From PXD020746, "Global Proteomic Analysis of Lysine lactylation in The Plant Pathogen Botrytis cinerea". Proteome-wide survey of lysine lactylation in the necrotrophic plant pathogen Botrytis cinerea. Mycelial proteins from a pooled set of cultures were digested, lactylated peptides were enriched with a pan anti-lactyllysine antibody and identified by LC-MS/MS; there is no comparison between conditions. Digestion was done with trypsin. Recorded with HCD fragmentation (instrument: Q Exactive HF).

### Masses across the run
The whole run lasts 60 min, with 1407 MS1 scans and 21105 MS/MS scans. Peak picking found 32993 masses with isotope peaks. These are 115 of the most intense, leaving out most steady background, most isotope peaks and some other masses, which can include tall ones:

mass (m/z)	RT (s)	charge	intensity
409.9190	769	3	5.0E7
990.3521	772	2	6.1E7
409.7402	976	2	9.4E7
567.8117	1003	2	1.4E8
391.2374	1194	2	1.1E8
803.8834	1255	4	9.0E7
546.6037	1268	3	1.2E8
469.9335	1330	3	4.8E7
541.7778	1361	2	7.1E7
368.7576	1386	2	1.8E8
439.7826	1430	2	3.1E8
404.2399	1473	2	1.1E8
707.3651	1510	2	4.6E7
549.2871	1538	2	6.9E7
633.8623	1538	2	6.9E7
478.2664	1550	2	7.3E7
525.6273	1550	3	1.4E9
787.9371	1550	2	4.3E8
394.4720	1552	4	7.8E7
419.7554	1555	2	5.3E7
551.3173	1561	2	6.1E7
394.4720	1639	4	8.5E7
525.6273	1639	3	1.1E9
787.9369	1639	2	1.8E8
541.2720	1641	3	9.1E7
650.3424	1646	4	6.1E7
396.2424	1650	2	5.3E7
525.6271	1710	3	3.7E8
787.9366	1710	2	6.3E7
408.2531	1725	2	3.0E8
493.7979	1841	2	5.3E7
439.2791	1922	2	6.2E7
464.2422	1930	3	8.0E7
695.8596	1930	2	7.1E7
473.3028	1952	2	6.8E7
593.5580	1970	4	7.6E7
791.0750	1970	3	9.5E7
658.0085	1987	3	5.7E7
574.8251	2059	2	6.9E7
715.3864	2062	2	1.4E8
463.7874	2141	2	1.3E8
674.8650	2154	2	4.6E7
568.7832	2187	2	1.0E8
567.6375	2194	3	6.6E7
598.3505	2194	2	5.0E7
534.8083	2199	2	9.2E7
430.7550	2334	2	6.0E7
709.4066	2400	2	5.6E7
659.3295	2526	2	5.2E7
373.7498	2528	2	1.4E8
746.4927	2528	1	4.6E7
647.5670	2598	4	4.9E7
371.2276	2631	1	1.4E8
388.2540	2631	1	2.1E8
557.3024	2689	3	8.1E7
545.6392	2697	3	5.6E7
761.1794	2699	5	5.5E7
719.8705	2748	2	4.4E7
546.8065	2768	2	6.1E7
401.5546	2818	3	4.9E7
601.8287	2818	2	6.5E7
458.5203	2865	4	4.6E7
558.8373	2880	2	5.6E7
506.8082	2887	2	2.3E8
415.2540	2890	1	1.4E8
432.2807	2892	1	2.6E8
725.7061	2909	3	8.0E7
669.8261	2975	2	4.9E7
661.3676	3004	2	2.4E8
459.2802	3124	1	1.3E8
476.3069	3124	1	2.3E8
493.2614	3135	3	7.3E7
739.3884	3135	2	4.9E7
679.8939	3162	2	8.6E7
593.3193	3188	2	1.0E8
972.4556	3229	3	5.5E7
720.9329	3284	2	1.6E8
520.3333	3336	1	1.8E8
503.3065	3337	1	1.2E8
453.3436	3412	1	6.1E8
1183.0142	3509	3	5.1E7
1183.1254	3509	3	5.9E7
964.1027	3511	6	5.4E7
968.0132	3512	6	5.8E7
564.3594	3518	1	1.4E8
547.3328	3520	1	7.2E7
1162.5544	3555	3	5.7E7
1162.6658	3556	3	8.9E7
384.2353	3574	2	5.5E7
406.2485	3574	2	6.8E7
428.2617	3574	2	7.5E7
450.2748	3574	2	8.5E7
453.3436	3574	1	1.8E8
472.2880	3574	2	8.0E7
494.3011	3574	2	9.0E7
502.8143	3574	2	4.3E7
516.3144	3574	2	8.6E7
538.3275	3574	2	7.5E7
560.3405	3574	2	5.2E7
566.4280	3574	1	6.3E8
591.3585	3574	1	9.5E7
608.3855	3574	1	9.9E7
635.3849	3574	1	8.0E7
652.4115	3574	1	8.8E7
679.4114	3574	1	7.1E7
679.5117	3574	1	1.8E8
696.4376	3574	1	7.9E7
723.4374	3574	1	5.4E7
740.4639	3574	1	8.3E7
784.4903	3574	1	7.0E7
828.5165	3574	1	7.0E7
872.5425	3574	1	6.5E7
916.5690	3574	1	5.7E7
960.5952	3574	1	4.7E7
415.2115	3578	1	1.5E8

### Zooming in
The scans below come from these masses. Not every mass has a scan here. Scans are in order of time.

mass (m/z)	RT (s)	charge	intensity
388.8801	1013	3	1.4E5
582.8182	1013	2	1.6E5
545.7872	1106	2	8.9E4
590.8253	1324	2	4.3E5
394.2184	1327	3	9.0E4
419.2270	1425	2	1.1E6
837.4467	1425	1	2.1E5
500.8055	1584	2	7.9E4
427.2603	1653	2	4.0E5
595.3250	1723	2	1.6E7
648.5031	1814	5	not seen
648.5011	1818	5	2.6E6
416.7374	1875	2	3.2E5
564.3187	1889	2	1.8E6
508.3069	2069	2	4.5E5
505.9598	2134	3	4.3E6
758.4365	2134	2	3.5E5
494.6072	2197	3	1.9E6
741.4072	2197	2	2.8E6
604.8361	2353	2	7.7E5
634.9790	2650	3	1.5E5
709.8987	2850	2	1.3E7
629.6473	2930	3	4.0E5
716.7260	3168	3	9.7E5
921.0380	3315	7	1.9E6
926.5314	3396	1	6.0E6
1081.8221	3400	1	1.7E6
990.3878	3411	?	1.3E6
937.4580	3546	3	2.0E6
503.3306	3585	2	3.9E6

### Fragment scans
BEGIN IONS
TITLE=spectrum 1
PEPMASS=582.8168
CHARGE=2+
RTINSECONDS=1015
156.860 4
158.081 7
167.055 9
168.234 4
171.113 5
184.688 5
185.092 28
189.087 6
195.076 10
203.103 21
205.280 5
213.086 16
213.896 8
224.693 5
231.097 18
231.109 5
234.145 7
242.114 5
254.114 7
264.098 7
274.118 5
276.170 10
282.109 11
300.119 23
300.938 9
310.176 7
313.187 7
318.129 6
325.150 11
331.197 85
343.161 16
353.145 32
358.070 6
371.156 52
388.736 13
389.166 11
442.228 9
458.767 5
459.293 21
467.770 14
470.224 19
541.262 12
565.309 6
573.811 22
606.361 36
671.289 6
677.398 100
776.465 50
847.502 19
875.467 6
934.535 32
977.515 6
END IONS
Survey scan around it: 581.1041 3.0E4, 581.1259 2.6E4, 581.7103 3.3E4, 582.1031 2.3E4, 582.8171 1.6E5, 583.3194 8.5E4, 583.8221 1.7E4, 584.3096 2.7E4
Suggested sequence: ETSAVAFKPSK (confidence 0.99)
Assignments:
m/z 234.145: y2
m/z 331.197: y3
m/z 459.293: y4
m/z 606.361: y5
m/z 677.398: y6
m/z 776.465: y7
m/z 388.736: y7(2+)
m/z 847.502: y8
m/z 934.535: y9
m/z 467.770: y9(2+)
m/z 231.097: b2
m/z 318.129: b3
m/z 389.166: b4
m/z 313.187: y3-18
m/z 458.767: y9-18(2+)
m/z 213.086: b2-18
m/z 300.119: b3-18
m/z 371.156: b4-18
m/z 470.224: b5-18
m/z 541.262: b6-18
m/z 203.103: a2
m/z 573.811: precursor-18(2+)
m/z 171.113: int AV
m/z 185.092: int PS
m/z 189.087: int TS
m/z 276.170: int FK

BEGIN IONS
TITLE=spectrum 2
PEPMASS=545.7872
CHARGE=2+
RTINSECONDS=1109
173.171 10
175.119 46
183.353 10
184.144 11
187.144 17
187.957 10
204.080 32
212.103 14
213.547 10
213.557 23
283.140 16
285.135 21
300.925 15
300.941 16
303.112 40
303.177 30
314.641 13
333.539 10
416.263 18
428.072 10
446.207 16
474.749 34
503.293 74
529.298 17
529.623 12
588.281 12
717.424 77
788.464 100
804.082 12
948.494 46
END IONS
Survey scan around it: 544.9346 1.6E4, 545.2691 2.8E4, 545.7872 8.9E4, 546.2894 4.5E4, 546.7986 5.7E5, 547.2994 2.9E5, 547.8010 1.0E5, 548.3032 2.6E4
Suggested sequence: AAC(cam)AK(hib)SLQR (confidence 0.90)
Assignments:
m/z 175.119: y1
m/z 303.177: y2
m/z 416.263: y3
m/z 503.293: y4
m/z 717.424: y5
m/z 788.464: y6
m/z 948.494: y7
m/z 474.749: y7(2+)
m/z 303.112: b3
m/z 588.281: b5
m/z 446.207: int C(cam)AK(hib)

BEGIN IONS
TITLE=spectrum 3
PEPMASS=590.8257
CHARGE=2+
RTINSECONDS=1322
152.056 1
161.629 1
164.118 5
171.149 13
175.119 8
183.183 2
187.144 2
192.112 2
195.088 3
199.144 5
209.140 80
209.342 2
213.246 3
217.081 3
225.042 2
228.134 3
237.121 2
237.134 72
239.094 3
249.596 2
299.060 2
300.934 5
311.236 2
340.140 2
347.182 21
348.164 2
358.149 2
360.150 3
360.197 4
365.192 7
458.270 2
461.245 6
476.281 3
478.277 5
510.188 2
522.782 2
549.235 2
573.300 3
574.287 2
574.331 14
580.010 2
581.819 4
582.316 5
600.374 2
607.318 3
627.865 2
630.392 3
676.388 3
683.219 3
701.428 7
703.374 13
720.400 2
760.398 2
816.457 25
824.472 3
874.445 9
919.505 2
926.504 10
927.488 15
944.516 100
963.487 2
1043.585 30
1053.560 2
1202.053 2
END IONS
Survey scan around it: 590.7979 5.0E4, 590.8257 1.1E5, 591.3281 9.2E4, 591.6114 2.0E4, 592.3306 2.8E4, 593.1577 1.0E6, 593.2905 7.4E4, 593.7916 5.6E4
Suggested sequence: HVQLELTGQR (confidence 0.99)
Assignments:
m/z 175.119: y1
m/z 360.197: y3
m/z 461.245: y4
m/z 574.331: y5
m/z 703.374: y6
m/z 816.457: y7
m/z 944.516: y8
m/z 1043.585: y9
m/z 237.134: b2
m/z 365.192: b3
m/z 478.277: b4
m/z 607.318: b5
m/z 720.400: b6
m/z 926.504: y8-18
m/z 927.488: y8-17
m/z 347.182: b3-18
m/z 348.164: b3-17
m/z 209.140: a2
m/z 581.819: precursor-18(2+)
m/z 582.316: precursor-17(2+)
m/z 228.134: int VQ

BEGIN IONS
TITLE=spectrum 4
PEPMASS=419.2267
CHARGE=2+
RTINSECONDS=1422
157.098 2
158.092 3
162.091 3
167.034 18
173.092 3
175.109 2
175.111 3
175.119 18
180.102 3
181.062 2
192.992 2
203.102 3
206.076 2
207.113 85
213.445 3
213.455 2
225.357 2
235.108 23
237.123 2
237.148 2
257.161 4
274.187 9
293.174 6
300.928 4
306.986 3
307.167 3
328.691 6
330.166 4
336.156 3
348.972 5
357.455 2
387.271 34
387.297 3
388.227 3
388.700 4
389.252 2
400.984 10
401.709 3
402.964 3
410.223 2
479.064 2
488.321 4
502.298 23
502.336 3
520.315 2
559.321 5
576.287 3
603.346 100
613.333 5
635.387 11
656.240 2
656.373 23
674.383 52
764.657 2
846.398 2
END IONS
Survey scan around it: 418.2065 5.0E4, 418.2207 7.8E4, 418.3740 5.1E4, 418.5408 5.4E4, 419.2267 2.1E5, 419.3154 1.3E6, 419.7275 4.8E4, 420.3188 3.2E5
Suggested sequence: YATDIVR (confidence 0.95)
Assignments:
m/z 175.119: y1
m/z 274.187: y2
m/z 387.271: y3
m/z 502.298: y4
m/z 603.346: y5
m/z 674.383: y6
m/z 235.108: b2
m/z 336.156: b3
m/z 158.092: y1-17
m/z 257.161: y2-17
m/z 293.174: y5-18(2+)
m/z 656.373: y6-18
m/z 328.691: y6-18(2+)
m/z 207.113: a2
m/z 410.223: precursor-18(2+)
m/z 173.092: int AT
m/z 330.166: int TDI

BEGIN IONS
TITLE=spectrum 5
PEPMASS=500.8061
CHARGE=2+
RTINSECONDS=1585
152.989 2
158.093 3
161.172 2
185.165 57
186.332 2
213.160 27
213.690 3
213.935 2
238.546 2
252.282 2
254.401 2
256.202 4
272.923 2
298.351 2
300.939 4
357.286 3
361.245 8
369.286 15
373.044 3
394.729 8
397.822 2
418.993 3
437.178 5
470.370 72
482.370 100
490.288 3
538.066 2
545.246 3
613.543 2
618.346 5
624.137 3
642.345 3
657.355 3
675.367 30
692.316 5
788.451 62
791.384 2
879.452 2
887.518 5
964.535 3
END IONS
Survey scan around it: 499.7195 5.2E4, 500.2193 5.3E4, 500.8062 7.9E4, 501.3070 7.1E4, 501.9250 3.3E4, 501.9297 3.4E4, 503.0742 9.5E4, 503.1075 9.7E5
Suggested sequence: LVLGQEK(hib)K (confidence 0.80); LVLGQEKK(hib) (confidence 0.10)
Assignments, assuming the first:
m/z 361.245: y2
m/z 490.288: y3
m/z 618.346: y4
m/z 675.367: y5
m/z 788.451: y6
m/z 394.729: y6(2+)
m/z 887.518: y7
m/z 213.160: b2
m/z 657.355: y5-18
m/z 185.165: a2

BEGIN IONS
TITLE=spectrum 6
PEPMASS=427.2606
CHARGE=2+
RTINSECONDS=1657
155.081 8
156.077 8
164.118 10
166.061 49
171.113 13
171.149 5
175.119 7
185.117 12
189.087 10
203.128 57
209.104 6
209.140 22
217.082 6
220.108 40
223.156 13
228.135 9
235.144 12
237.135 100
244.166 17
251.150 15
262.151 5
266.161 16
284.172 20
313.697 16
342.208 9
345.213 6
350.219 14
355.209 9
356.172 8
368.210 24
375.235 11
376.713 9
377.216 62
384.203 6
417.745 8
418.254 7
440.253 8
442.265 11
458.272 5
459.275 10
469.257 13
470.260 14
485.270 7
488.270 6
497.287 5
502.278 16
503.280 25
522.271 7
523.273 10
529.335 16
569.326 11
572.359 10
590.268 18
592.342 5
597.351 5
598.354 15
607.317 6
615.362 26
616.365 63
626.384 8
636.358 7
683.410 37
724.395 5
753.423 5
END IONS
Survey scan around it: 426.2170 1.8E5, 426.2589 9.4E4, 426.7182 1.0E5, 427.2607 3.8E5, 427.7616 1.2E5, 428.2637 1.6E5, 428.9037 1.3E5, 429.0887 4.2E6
Suggested sequence: GLGPALTPK (confidence 0.65); none of these (confidence 0.35)
Assignments:
m/z 244.166: y2
m/z 345.213: y3
m/z 529.335: y5
m/z 626.384: y6
m/z 313.697: y6(2+)
m/z 683.410: y7
m/z 342.208: y7(2+)
m/z 171.113: b2
m/z 228.135: b3
m/z 592.342: b7-18
m/z 418.254: precursor-18(2+)

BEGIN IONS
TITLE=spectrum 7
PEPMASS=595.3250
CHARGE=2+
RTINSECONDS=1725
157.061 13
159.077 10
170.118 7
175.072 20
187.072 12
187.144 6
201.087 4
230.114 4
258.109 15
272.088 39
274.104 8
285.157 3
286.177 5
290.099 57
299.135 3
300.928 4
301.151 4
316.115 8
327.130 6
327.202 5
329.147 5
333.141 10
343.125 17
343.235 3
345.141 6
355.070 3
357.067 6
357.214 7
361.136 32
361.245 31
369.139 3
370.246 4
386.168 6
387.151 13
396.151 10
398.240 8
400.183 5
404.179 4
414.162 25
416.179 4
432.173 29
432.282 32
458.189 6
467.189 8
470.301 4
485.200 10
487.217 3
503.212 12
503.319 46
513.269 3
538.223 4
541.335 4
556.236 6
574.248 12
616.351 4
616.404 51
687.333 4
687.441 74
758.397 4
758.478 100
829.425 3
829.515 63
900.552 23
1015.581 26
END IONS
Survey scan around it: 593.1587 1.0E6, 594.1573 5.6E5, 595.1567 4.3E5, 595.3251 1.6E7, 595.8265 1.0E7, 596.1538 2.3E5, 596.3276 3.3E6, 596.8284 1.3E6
Suggested sequence: SSDAAAALAAKK(hib) (confidence 0.45); SSDAAAALAAK(hib)K (confidence 0.45)
Assignments, assuming the first:
m/z 361.245: y2
m/z 432.282: y3
m/z 503.319: y4
m/z 616.404: y5
m/z 687.441: y6
m/z 758.478: y7
m/z 829.515: y8
m/z 900.552: y9
m/z 1015.581: y10
m/z 175.072: b2
m/z 290.099: b3
m/z 361.136: b4
m/z 432.173: b5
m/z 503.212: b6
m/z 574.248: b7
m/z 687.333: b8
m/z 343.235: y2-18
m/z 157.061: b2-18
m/z 272.088: b3-18
m/z 343.125: b4-18
m/z 414.162: b5-18
m/z 485.200: b6-18
m/z 556.236: b7-18
m/z 333.141: a4
m/z 404.179: a5
m/z 159.077: int DA-28
m/z 187.072: int DA
m/z 258.109: int DAA
m/z 274.104: int SDA
m/z 285.157: int AAAA
m/z 327.202: int AAAL
m/z 329.147: int DAAA
m/z 345.141: int SDAA

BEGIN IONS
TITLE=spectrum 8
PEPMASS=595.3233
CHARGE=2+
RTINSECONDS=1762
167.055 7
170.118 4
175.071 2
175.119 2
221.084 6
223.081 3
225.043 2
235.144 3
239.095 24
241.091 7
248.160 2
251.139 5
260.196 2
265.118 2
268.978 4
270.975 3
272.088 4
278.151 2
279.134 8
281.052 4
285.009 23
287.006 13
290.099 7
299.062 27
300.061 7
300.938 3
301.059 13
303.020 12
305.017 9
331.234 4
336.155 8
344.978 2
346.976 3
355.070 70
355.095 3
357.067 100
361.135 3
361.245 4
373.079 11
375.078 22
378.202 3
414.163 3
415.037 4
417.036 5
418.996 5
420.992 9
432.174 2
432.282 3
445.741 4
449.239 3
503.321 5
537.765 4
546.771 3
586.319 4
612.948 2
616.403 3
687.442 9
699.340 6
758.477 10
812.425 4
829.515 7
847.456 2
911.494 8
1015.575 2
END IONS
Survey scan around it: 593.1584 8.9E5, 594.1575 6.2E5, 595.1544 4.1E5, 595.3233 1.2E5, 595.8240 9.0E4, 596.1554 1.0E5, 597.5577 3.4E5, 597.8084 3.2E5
Suggested sequence: SSDAAAALAAK(hib)K (confidence 0.35); none of these (confidence 0.65)
Assignments:
m/z 361.245: y2
m/z 432.282: y3
m/z 503.321: y4
m/z 616.403: y5
m/z 687.442: y6
m/z 758.477: y7
m/z 829.515: y8
m/z 1015.575: y10
m/z 175.071: b2
m/z 290.099: b3
m/z 361.135: b4
m/z 432.174: b5
m/z 272.088: b3-18
m/z 414.163: b5-18
m/z 586.319: precursor-18(2+)

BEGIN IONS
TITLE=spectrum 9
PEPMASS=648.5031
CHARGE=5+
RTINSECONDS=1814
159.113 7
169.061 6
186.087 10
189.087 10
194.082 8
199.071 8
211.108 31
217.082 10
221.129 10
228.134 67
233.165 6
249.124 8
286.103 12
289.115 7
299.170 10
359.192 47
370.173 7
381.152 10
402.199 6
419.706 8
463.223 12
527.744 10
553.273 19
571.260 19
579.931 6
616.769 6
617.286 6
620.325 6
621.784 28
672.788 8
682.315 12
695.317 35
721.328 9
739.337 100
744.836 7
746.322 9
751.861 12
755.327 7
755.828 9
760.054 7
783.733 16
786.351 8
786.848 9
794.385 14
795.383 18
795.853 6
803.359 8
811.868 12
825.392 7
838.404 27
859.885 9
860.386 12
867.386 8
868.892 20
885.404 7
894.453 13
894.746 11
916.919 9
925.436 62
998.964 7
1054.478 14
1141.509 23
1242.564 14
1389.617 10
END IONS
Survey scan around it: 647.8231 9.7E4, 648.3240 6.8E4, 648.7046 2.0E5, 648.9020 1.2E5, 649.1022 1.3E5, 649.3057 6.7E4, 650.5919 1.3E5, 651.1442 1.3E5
Suggested sequence: VQANGSN(deam)GVSHHNQGTFLFTSESVGEGHPDK (confidence 0.40); VQAN(deam)GSNGVSHHNQGTFLFTSESVGEGHPDK (confidence 0.40); VQANGSNGVSHHN(deam)QGTFLFTSESVGEGHPDK (confidence 0.10)
Assignments, assuming the first:
m/z 359.192: y3
m/z 553.273: y5
m/z 682.315: y6
m/z 739.337: y7
m/z 370.173: y7(2+)
m/z 838.404: y8
m/z 419.706: y8(2+)
m/z 925.436: y9
m/z 463.223: y9(2+)
m/z 1054.478: y10
m/z 527.744: y10(2+)
m/z 1141.509: y11
m/z 571.260: y11(2+)
m/z 1242.564: y12
m/z 621.784: y12(2+)
m/z 1389.617: y13
m/z 695.317: y13(2+)
m/z 751.861: y14(2+)
m/z 825.392: y15(2+)
m/z 894.746: y25(3+)
m/z 228.134: b2
m/z 299.170: b3
m/z 744.836: b15(2+)
m/z 868.892: b17(2+)
m/z 617.286: b18(3+)
m/z 998.964: b19(2+)
m/z 721.328: y7-18
m/z 211.108: b2-17
m/z 786.351: b16-18(2+)
m/z 786.848: b16-17(2+)
m/z 859.885: b17-18(2+)
m/z 916.919: b18-17(2+)
m/z 186.087: int AN
m/z 189.087: int TS
m/z 199.071: int SE-18
m/z 217.082: int SE
m/z 221.129: int TF-28
m/z 249.124: int TF
m/z 381.152: int GEGH
m/z 860.386: b17-18(2+) iso1

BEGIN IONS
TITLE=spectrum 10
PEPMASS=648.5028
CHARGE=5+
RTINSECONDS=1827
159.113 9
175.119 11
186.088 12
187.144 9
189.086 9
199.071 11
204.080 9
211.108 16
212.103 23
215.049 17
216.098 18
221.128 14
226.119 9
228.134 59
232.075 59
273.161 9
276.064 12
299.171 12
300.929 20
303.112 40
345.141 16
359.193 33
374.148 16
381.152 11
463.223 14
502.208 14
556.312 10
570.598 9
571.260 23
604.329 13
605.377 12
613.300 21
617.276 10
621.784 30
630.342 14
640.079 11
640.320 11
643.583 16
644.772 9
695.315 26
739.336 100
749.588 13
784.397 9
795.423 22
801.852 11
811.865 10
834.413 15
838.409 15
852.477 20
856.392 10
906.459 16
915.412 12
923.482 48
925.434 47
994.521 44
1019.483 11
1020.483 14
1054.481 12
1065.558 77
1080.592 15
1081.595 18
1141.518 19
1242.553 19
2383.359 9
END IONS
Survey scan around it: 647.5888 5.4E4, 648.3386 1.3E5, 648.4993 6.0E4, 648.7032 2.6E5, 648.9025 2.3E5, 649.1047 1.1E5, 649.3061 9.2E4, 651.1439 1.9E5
Suggested sequence: VQANGSN(deam)GVSHHNQGTFLFTSESVGEGHPDK (confidence 0.40); VQAN(deam)GSNGVSHHNQGTFLFTSESVGEGHPDK (confidence 0.40); VQANGSNGVSHHN(deam)QGTFLFTSESVGEGHPDK (confidence 0.05); none of these (confidence 0.15)
Assignments, assuming the first:
m/z 359.193: y3
m/z 739.336: y7
m/z 838.409: y8
m/z 925.434: y9
m/z 463.223: y9(2+)
m/z 1054.481: y10
m/z 1141.518: y11
m/z 571.260: y11(2+)
m/z 1242.553: y12
m/z 621.784: y12(2+)
m/z 695.315: y13(2+)
m/z 856.392: y24(3+)
m/z 228.134: b2
m/z 299.171: b3
m/z 915.412: b10
m/z 211.108: b2-17
m/z 381.152: int GEGH

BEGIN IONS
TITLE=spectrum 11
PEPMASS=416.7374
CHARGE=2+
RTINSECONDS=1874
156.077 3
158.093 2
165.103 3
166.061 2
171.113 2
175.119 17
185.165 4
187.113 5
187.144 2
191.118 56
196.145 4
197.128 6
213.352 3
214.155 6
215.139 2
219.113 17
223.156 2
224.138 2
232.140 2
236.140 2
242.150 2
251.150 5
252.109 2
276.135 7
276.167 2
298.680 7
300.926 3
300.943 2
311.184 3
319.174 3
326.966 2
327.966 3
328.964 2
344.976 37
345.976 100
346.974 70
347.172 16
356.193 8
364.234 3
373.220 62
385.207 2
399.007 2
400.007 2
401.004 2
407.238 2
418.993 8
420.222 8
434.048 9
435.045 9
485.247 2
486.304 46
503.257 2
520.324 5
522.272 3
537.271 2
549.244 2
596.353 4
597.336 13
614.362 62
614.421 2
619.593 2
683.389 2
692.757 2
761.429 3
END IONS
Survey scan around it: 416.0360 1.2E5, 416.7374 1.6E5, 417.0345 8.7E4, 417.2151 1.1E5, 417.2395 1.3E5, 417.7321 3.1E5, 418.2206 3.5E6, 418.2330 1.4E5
Suggested sequence: AFQIPTR (confidence 0.99)
Assignments:
m/z 175.119: y1
m/z 276.167: y2
m/z 373.220: y3
m/z 486.304: y4
m/z 614.362: y5
m/z 761.429: y6
m/z 219.113: b2
m/z 347.172: b3
m/z 158.093: y1-17
m/z 356.193: y3-17
m/z 596.353: y5-18
m/z 597.336: y5-17
m/z 298.680: y5-18(2+)
m/z 191.118: a2
m/z 319.174: a3
m/z 214.155: int QI-28
m/z 242.150: int QI
m/z 276.135: int FQ

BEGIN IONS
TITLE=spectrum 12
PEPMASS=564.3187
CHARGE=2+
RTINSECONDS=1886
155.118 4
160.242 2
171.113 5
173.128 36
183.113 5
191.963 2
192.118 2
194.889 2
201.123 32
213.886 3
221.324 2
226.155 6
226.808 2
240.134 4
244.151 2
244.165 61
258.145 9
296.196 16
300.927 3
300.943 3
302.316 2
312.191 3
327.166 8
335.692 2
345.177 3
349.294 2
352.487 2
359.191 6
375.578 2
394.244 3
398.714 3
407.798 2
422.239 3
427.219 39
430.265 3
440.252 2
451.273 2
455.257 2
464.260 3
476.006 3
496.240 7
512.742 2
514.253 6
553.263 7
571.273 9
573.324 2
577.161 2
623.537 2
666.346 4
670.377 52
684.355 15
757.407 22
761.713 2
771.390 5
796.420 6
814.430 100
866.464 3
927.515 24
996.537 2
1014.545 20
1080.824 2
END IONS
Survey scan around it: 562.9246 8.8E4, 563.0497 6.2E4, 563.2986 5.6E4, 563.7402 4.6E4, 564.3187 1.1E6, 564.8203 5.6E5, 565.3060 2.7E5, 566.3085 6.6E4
Suggested sequence: LSIGSPK(hib)DPK (confidence 0.90)
Assignments:
m/z 244.165: y2
m/z 359.191: y3
m/z 573.324: y4
m/z 670.377: y5
m/z 335.692: y5(2+)
m/z 757.407: y6
m/z 814.430: y7
m/z 927.515: y8
m/z 464.260: y8(2+)
m/z 1014.545: y9
m/z 201.123: b2
m/z 226.155: y2-18
m/z 796.420: y7-18
m/z 398.714: y7-18(2+)
m/z 455.257: y8-18(2+)
m/z 996.537: y9-18
m/z 183.113: b2-18
m/z 296.196: b3-18
m/z 440.252: b5-18
m/z 866.464: b8-18
m/z 173.128: a2
m/z 171.113: int IG
m/z 240.134: int SIG-18
m/z 258.145: int SIG
m/z 312.191: int PK(hib)
m/z 345.177: int SIGS
m/z 427.219: int PK(hib)D
m/z 514.253: int SPK(hib)D

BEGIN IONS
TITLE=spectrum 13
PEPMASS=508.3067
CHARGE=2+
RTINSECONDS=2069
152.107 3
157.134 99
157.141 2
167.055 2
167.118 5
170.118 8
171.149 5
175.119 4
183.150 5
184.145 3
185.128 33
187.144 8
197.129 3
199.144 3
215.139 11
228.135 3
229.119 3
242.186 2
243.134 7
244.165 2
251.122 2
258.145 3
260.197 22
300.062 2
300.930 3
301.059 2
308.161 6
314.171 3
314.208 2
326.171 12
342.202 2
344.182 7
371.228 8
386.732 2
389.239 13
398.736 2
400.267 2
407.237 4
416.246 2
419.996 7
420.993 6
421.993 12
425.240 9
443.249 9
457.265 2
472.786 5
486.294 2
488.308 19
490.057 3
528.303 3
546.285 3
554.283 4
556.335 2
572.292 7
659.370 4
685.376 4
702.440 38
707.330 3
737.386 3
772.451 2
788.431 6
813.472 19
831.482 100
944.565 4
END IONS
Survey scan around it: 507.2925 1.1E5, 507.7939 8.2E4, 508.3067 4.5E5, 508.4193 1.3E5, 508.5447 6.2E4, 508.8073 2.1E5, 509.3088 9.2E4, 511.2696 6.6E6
Suggested sequence: ALEK(hib)VELK (confidence 0.90)
Assignments:
m/z 260.197: y2
m/z 389.239: y3
m/z 488.308: y4
m/z 702.440: y5
m/z 831.482: y6
m/z 416.246: y6(2+)
m/z 944.565: y7
m/z 472.786: y7(2+)
m/z 185.128: b2
m/z 314.171: b3
m/z 528.303: b4
m/z 242.186: y2-18
m/z 371.228: y3-18
m/z 813.472: y6-18
m/z 407.237: y6-18(2+)
m/z 167.118: b2-18
m/z 157.134: a2
m/z 215.139: int LE-28
m/z 229.119: int VE
m/z 243.134: int LE
m/z 314.208: int K(hib)V
m/z 326.171: int EK(hib)-18
m/z 342.202: int VEL
m/z 344.182: int EK(hib)
m/z 425.240: int EK(hib)V-18
m/z 443.249: int EK(hib)V
m/z 457.265: int LEK(hib)
m/z 556.335: int LEK(hib)V
m/z 572.292: int EK(hib)VE

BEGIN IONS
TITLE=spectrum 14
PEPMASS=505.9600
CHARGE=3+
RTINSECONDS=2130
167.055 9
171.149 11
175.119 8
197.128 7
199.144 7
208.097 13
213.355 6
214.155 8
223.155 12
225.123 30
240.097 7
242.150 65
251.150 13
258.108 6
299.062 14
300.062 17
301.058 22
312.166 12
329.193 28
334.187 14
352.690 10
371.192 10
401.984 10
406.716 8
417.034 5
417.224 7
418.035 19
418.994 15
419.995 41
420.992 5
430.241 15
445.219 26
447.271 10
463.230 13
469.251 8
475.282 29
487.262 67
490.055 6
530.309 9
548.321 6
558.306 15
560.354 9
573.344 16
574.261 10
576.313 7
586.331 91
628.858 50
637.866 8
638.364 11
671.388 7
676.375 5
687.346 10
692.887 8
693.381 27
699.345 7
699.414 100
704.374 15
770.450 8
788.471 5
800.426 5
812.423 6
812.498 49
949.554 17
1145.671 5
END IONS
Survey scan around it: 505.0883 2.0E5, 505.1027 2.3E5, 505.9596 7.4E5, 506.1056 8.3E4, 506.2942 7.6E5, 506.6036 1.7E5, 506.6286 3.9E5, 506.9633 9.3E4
Suggested sequence: LQEPVHIIVGTPGR (confidence 0.99)
Assignments:
m/z 175.119: y1
m/z 329.193: y3
m/z 430.241: y4
m/z 487.262: y5
m/z 586.331: y6
m/z 699.414: y7
m/z 812.498: y8
m/z 949.554: y9
m/z 475.282: y9(2+)
m/z 1145.671: y11
m/z 573.344: y11(2+)
m/z 637.866: y12(2+)
m/z 242.150: b2
m/z 371.192: b3
m/z 704.374: b6
m/z 352.690: b6(2+)
m/z 312.166: y3-17
m/z 469.251: y5-18
m/z 628.858: y12-18(2+)
m/z 692.887: y13-18(2+)
m/z 693.381: y13-17(2+)
m/z 225.123: b2-17
m/z 687.346: b6-17
m/z 800.426: b7-17
m/z 214.155: a2
m/z 676.375: a6
m/z 197.128: int PV
m/z 223.155: int HI-28
m/z 240.097: int QE-18
m/z 251.150: int HI
m/z 258.108: int QE
m/z 334.187: int PVH
m/z 447.271: int PVHI
m/z 463.230: int EPVH
m/z 560.354: int PVHII
m/z 638.364: y12(2+) iso1

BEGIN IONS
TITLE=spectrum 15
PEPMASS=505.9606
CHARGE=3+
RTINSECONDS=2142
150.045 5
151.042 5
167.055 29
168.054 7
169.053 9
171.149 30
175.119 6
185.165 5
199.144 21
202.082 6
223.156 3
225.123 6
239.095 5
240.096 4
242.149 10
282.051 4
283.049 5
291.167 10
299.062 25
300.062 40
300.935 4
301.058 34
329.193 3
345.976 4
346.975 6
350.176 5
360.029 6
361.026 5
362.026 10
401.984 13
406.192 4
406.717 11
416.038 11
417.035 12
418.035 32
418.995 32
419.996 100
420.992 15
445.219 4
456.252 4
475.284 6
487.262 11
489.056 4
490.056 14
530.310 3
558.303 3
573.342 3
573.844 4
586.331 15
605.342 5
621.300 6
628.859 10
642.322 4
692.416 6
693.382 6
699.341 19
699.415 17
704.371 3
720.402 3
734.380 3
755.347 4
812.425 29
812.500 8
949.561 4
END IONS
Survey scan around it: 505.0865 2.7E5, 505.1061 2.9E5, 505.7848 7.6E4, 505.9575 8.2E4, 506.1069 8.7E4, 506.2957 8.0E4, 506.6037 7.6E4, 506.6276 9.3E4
The same precursor as scan 14 and at about the same time. The peaks in common include scan 14's y3, y5, y6, y7, y8, y9, y9(2+) and y11(2+).
Suggested sequence: LQEPVHIIVGTPGR (confidence 0.90)
Assignments:
m/z 175.119: y1
m/z 329.193: y3
m/z 487.262: y5
m/z 586.331: y6
m/z 699.415: y7
m/z 812.500: y8
m/z 949.561: y9
m/z 475.284: y9(2+)
m/z 573.342: y11(2+)
m/z 242.149: b2
m/z 704.371: b6
m/z 628.859: y12-18(2+)
m/z 693.382: y13-17(2+)
m/z 225.123: b2-17
m/z 573.844: y11(2+) iso1

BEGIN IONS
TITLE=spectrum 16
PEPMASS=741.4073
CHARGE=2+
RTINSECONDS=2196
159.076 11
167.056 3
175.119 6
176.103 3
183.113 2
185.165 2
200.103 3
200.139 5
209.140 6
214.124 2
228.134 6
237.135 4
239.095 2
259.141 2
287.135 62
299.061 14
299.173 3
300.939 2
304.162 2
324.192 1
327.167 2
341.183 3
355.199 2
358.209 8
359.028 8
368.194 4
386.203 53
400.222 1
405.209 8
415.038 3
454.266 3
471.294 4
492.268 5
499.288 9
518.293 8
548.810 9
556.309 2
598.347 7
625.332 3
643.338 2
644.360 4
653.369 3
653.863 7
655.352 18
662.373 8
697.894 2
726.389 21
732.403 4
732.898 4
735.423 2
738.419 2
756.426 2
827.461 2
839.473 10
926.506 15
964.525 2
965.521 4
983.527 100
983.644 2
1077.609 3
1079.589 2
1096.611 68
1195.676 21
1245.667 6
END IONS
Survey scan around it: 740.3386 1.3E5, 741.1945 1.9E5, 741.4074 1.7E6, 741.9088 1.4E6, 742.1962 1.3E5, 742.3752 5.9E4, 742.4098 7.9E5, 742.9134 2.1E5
Suggested sequence: SAQVIGSLAHLTER (confidence 0.99)
Assignments:
m/z 175.119: y1
m/z 304.162: y2
m/z 405.209: y3
m/z 518.293: y4
m/z 655.352: y5
m/z 726.389: y6
m/z 839.473: y7
m/z 926.506: y8
m/z 983.527: y9
m/z 492.268: y9(2+)
m/z 1096.611: y10
m/z 548.810: y10(2+)
m/z 1195.676: y11
m/z 598.347: y11(2+)
m/z 662.373: y12(2+)
m/z 697.894: y13(2+)
m/z 159.076: b2
m/z 287.135: b3
m/z 386.203: b4
m/z 499.288: b5
m/z 556.309: b6
m/z 643.338: b7
m/z 756.426: b8
m/z 827.461: b9
m/z 964.525: b10
m/z 1077.609: b11
m/z 965.521: y9-18
m/z 1079.589: y10-17
m/z 653.369: y12-18(2+)
m/z 653.863: y12-17(2+)
m/z 368.194: b4-18
m/z 625.332: b7-18
m/z 738.419: b8-18
m/z 259.141: a3
m/z 358.209: a4
m/z 471.294: a5
m/z 732.403: precursor-18(2+)
m/z 732.898: precursor-17(2+)
m/z 200.103: int AQ
m/z 200.139: int QV-28
m/z 228.134: int QV
m/z 299.173: int AQV

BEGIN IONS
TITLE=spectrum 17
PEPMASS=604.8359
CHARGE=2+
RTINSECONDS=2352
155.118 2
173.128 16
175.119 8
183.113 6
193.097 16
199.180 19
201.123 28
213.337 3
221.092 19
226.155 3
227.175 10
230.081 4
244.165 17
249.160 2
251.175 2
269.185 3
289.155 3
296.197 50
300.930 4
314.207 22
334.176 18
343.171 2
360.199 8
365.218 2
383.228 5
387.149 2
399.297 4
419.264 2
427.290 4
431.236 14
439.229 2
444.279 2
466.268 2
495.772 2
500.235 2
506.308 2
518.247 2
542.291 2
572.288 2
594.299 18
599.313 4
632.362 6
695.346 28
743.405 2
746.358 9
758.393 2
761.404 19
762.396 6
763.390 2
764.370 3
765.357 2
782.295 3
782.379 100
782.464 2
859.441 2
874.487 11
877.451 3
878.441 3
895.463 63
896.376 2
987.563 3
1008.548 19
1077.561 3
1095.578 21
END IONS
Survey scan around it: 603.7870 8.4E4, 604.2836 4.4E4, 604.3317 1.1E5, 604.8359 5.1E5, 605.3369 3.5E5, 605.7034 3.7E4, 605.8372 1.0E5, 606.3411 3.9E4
Suggested sequence: ISILSTYAGQR (confidence 0.99)
Assignments:
m/z 175.119: y1
m/z 360.199: y3
m/z 431.236: y4
m/z 594.299: y5
m/z 695.346: y6
m/z 782.379: y7
m/z 895.463: y8
m/z 1008.548: y9
m/z 1095.578: y10
m/z 201.123: b2
m/z 314.207: b3
m/z 427.290: b4
m/z 343.171: y3-17
m/z 764.370: y7-18
m/z 765.357: y7-17
m/z 877.451: y8-18
m/z 878.441: y8-17
m/z 439.229: y8-18(2+)
m/z 495.772: y9-18(2+)
m/z 1077.561: y10-18
m/z 183.113: b2-18
m/z 296.197: b3-18
m/z 173.128: a2
m/z 399.297: a4
m/z 199.180: int IL-28
m/z 227.175: int IL

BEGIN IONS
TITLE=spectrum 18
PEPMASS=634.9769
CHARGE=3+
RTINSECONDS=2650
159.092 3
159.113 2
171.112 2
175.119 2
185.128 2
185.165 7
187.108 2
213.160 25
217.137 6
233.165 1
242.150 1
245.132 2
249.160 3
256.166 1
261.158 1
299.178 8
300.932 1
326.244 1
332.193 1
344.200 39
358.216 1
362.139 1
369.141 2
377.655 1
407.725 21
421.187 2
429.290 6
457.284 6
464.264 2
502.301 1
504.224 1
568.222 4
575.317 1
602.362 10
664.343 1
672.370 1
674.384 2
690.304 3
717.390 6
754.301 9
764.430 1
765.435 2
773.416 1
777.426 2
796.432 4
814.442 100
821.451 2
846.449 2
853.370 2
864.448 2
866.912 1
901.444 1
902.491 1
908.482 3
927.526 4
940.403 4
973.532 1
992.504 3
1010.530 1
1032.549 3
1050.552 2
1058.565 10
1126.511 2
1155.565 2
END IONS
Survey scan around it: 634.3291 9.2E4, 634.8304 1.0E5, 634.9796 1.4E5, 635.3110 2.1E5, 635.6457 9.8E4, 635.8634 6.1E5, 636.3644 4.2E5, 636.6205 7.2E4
Suggested sequence: GLIQDHISVSVWM(ox)C(cam)NK (confidence 0.90)
Assignments:
m/z 261.158: y2
m/z 421.187: y3
m/z 568.222: y4
m/z 754.301: y5
m/z 377.655: y5(2+)
m/z 853.370: y6
m/z 940.403: y7
m/z 1126.511: y9
m/z 866.912: y14(2+)
m/z 171.112: b2
m/z 664.343: b6
m/z 777.426: b7
m/z 1050.552: b10
m/z 575.317: b11(2+)
m/z 504.224: y4-64
m/z 690.304: y5-64
m/z 369.141: y5-17(2+)
m/z 846.449: b8-18
m/z 1032.549: b10-18
m/z 159.092: immonium W

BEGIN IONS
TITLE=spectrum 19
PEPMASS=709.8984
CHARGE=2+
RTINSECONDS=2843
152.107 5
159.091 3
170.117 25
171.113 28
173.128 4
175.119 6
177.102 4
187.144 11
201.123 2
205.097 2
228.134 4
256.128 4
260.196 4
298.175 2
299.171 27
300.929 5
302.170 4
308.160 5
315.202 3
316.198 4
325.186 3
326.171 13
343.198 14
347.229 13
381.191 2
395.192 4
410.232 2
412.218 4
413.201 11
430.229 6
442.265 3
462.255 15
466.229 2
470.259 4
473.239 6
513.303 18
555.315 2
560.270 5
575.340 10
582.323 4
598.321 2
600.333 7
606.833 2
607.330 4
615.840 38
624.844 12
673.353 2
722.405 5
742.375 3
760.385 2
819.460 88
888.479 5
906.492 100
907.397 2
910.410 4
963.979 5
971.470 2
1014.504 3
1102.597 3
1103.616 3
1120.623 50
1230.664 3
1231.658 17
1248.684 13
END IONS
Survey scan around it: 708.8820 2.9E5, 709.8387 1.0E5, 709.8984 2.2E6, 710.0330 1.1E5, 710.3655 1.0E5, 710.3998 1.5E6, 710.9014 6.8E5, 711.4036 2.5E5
Suggested sequence: AVQK(hib)SPFLDSLK (confidence 0.90)
Assignments:
m/z 260.196: y2
m/z 347.229: y3
m/z 462.255: y4
m/z 575.340: y5
m/z 722.405: y6
m/z 819.460: y7
m/z 410.232: y7(2+)
m/z 906.492: y8
m/z 1120.623: y9
m/z 1248.684: y10
m/z 624.844: y10(2+)
m/z 171.113: b2
m/z 299.171: b3
m/z 513.303: b4
m/z 600.333: b5
m/z 888.479: y8-18
m/z 1230.664: y10-18
m/z 1231.658: y10-17
m/z 615.840: y10-18(2+)
m/z 582.323: b5-18
m/z 173.128: int SL-28
m/z 201.123: int SL
m/z 228.134: int VQ
m/z 302.170: int K(hib)S
m/z 315.202: int QK(hib)-28
m/z 343.198: int QK(hib)
m/z 412.218: int QK(hib)S-18
m/z 430.229: int QK(hib)S
m/z 442.265: int VQK(hib)
m/z 473.239: int PFLD
m/z 560.270: int PFLDS
m/z 673.353: int PFLDSL

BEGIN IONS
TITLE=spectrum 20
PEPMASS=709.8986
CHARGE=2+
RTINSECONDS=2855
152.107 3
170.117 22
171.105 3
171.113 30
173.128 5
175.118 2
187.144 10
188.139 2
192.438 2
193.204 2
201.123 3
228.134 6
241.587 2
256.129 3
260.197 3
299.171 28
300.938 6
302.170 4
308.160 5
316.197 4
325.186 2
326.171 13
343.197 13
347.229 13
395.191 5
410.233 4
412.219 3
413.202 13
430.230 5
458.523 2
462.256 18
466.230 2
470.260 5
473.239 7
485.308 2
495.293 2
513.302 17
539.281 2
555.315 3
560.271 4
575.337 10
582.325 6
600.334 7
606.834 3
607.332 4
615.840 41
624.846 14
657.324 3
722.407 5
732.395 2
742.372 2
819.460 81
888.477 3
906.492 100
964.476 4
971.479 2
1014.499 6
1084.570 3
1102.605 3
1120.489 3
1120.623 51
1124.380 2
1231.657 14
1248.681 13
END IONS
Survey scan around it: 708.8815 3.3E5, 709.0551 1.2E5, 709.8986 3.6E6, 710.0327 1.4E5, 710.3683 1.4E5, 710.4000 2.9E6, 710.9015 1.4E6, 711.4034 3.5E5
Same precursor as scan 19 and at about the same time. The peaks in common include scan 19's y5, y6, y7, y7(2+), y8, y9, y10 and y10(2+).
Suggested sequence: AVQK(hib)SPFLDSLK (confidence 0.90)
Assignments:
m/z 260.197: y2
m/z 347.229: y3
m/z 462.256: y4
m/z 575.337: y5
m/z 722.407: y6
m/z 819.460: y7
m/z 410.233: y7(2+)
m/z 906.492: y8
m/z 1120.623: y9
m/z 1248.681: y10
m/z 624.846: y10(2+)
m/z 171.113: b2
m/z 299.171: b3
m/z 513.302: b4
m/z 600.334: b5
m/z 888.477: y8-18
m/z 1102.605: y9-18
m/z 1231.657: y10-17
m/z 615.840: y10-18(2+)
m/z 495.293: b4-18
m/z 582.325: b5-18
m/z 485.308: a4
m/z 173.128: int SL-28
m/z 201.123: int SL
m/z 228.134: int VQ
m/z 302.170: int K(hib)S
m/z 343.197: int QK(hib)
m/z 412.219: int QK(hib)S-18
m/z 430.230: int QK(hib)S
m/z 473.239: int PFLD
m/z 560.271: int PFLDS

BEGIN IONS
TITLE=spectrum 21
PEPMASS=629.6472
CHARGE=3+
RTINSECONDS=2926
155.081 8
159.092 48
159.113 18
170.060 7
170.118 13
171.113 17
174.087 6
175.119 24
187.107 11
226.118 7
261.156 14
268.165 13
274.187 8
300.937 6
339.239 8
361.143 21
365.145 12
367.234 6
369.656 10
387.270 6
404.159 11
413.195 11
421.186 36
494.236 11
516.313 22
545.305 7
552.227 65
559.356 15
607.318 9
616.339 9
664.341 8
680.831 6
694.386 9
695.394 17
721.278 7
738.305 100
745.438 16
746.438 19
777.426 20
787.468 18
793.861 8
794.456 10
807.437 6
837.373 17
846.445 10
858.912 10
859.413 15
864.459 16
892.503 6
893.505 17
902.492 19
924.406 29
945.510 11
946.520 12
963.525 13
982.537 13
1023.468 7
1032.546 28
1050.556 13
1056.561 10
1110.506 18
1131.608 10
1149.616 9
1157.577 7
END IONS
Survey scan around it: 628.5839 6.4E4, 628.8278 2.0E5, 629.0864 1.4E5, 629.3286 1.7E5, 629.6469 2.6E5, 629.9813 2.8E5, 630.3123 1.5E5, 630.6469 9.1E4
Against scan 18, the neutral mass is about 15.99 Da lighter. The peaks in common include scan 18's b2, b6, b7, b10, y2 and y3. Shifted by that mass, divided by the ion's charge: scan 18's y4 to 552.227, y5 to 738.305, y5(2+) to 369.656, y6 to 837.373, y7 to 924.406.
Suggested sequence: GLIQDHISVSVWMC(cam)NK (confidence 0.99)
Assignments:
m/z 261.156: y2
m/z 421.186: y3
m/z 552.227: y4
m/z 738.305: y5
m/z 369.656: y5(2+)
m/z 837.373: y6
m/z 924.406: y7
m/z 1023.468: y8
m/z 1110.506: y9
m/z 680.831: y11(2+)
m/z 858.912: y14(2+)
m/z 171.113: b2
m/z 664.341: b6
m/z 777.426: b7
m/z 864.459: b8
m/z 963.525: b9
m/z 1050.556: b10
m/z 1149.616: b11
m/z 404.159: y3-17
m/z 721.278: y5-17
m/z 361.143: y5-17(2+)
m/z 793.861: y13-17(2+)
m/z 846.445: b8-18
m/z 945.510: b9-18
m/z 1032.546: b10-18
m/z 1131.608: b11-18
m/z 159.113: int SV-28
m/z 187.107: int SV
m/z 494.236: int IQDH
m/z 159.092: immonium W
m/z 859.413: y14(2+) iso1
m/z 946.520: b9-18 iso1

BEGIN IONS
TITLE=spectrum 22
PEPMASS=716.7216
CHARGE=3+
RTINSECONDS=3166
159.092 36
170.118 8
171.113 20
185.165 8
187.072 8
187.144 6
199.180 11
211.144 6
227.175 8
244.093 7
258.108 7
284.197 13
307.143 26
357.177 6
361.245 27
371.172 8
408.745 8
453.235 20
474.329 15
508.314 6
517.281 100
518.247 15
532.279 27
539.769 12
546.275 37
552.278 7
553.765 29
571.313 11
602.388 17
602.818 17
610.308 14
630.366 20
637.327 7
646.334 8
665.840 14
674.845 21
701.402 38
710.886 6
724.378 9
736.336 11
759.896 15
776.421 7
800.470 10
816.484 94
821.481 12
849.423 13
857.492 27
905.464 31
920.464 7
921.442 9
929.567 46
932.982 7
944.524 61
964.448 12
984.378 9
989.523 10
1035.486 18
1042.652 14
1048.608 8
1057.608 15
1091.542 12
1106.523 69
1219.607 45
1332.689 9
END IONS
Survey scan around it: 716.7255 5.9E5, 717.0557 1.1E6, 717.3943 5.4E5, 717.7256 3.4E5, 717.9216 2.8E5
Suggested sequence: AVIAHFHEWLSGVALPLC(cam)K (confidence 0.99)
Assignments:
m/z 307.143: y2
m/z 517.281: y4
m/z 630.366: y5
m/z 701.402: y6
m/z 800.470: y7
m/z 857.492: y8
m/z 944.524: y9
m/z 1057.608: y10
m/z 932.982: y16(2+)
m/z 989.523: y17(2+)
m/z 171.113: b2
m/z 284.197: b3
m/z 776.421: b7
m/z 905.464: b8
m/z 453.235: b8(2+)
m/z 1091.542: b9
m/z 546.275: b9(2+)
m/z 602.818: b10(2+)
m/z 646.334: b11(2+)
m/z 674.845: b12(2+)
m/z 724.378: b13(2+)
m/z 759.896: b14(2+)
m/z 637.327: b11-18(2+)
m/z 665.840: b12-18(2+)
m/z 211.144: int LP
m/z 371.172: int PLC(cam)
m/z 159.092: immonium W

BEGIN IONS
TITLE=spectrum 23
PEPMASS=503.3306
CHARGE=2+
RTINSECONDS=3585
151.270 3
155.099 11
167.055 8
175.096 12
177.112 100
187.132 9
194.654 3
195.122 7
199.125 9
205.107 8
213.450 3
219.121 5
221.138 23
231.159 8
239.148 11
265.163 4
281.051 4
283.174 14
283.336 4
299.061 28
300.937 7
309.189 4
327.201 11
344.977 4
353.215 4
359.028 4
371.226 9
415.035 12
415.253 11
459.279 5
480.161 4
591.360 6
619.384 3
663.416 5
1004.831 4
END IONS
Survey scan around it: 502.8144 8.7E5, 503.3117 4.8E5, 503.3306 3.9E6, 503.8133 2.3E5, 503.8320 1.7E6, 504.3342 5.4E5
Suggested sequence: no confident match

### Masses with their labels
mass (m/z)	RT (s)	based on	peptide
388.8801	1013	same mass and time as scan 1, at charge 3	ETSAVAFKPSK
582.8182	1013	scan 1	ETSAVAFKPSK
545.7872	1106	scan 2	AAC(cam)AK(hib)SLQR
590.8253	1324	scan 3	HVQLELTGQR
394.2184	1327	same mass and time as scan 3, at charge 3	HVQLELTGQR
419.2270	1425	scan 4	YATDIVR
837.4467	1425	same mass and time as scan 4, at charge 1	YATDIVR
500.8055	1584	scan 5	LVLGQEK(hib)K (site uncertain)
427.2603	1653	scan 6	GLGPALTPK (uncertain)
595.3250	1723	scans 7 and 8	SSDAAAALAAKK(hib) (site uncertain)
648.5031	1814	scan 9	VQANGSN(deam)GVSHHNQGTFLFTSESVGEGHPDK (site uncertain)
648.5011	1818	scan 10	VQANGSN(deam)GVSHHNQGTFLFTSESVGEGHPDK (uncertain)
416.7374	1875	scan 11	AFQIPTR
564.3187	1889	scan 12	LSIGSPK(hib)DPK
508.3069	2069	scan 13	ALEK(hib)VELK
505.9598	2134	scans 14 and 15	LQEPVHIIVGTPGR
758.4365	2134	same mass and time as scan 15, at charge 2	LQEPVHIIVGTPGR
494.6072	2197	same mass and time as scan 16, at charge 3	SAQVIGSLAHLTER
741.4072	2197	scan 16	SAQVIGSLAHLTER
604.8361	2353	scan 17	ISILSTYAGQR
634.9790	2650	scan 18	GLIQDHISVSVWM(ox)C(cam)NK
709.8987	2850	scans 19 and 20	AVQK(hib)SPFLDSLK
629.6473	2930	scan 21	GLIQDHISVSVWMC(cam)NK
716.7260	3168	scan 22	AVIAHFHEWLSGVALPLC(cam)K
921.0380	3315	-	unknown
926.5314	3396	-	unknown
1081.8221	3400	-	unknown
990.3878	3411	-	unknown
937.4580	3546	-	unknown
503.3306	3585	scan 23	unknown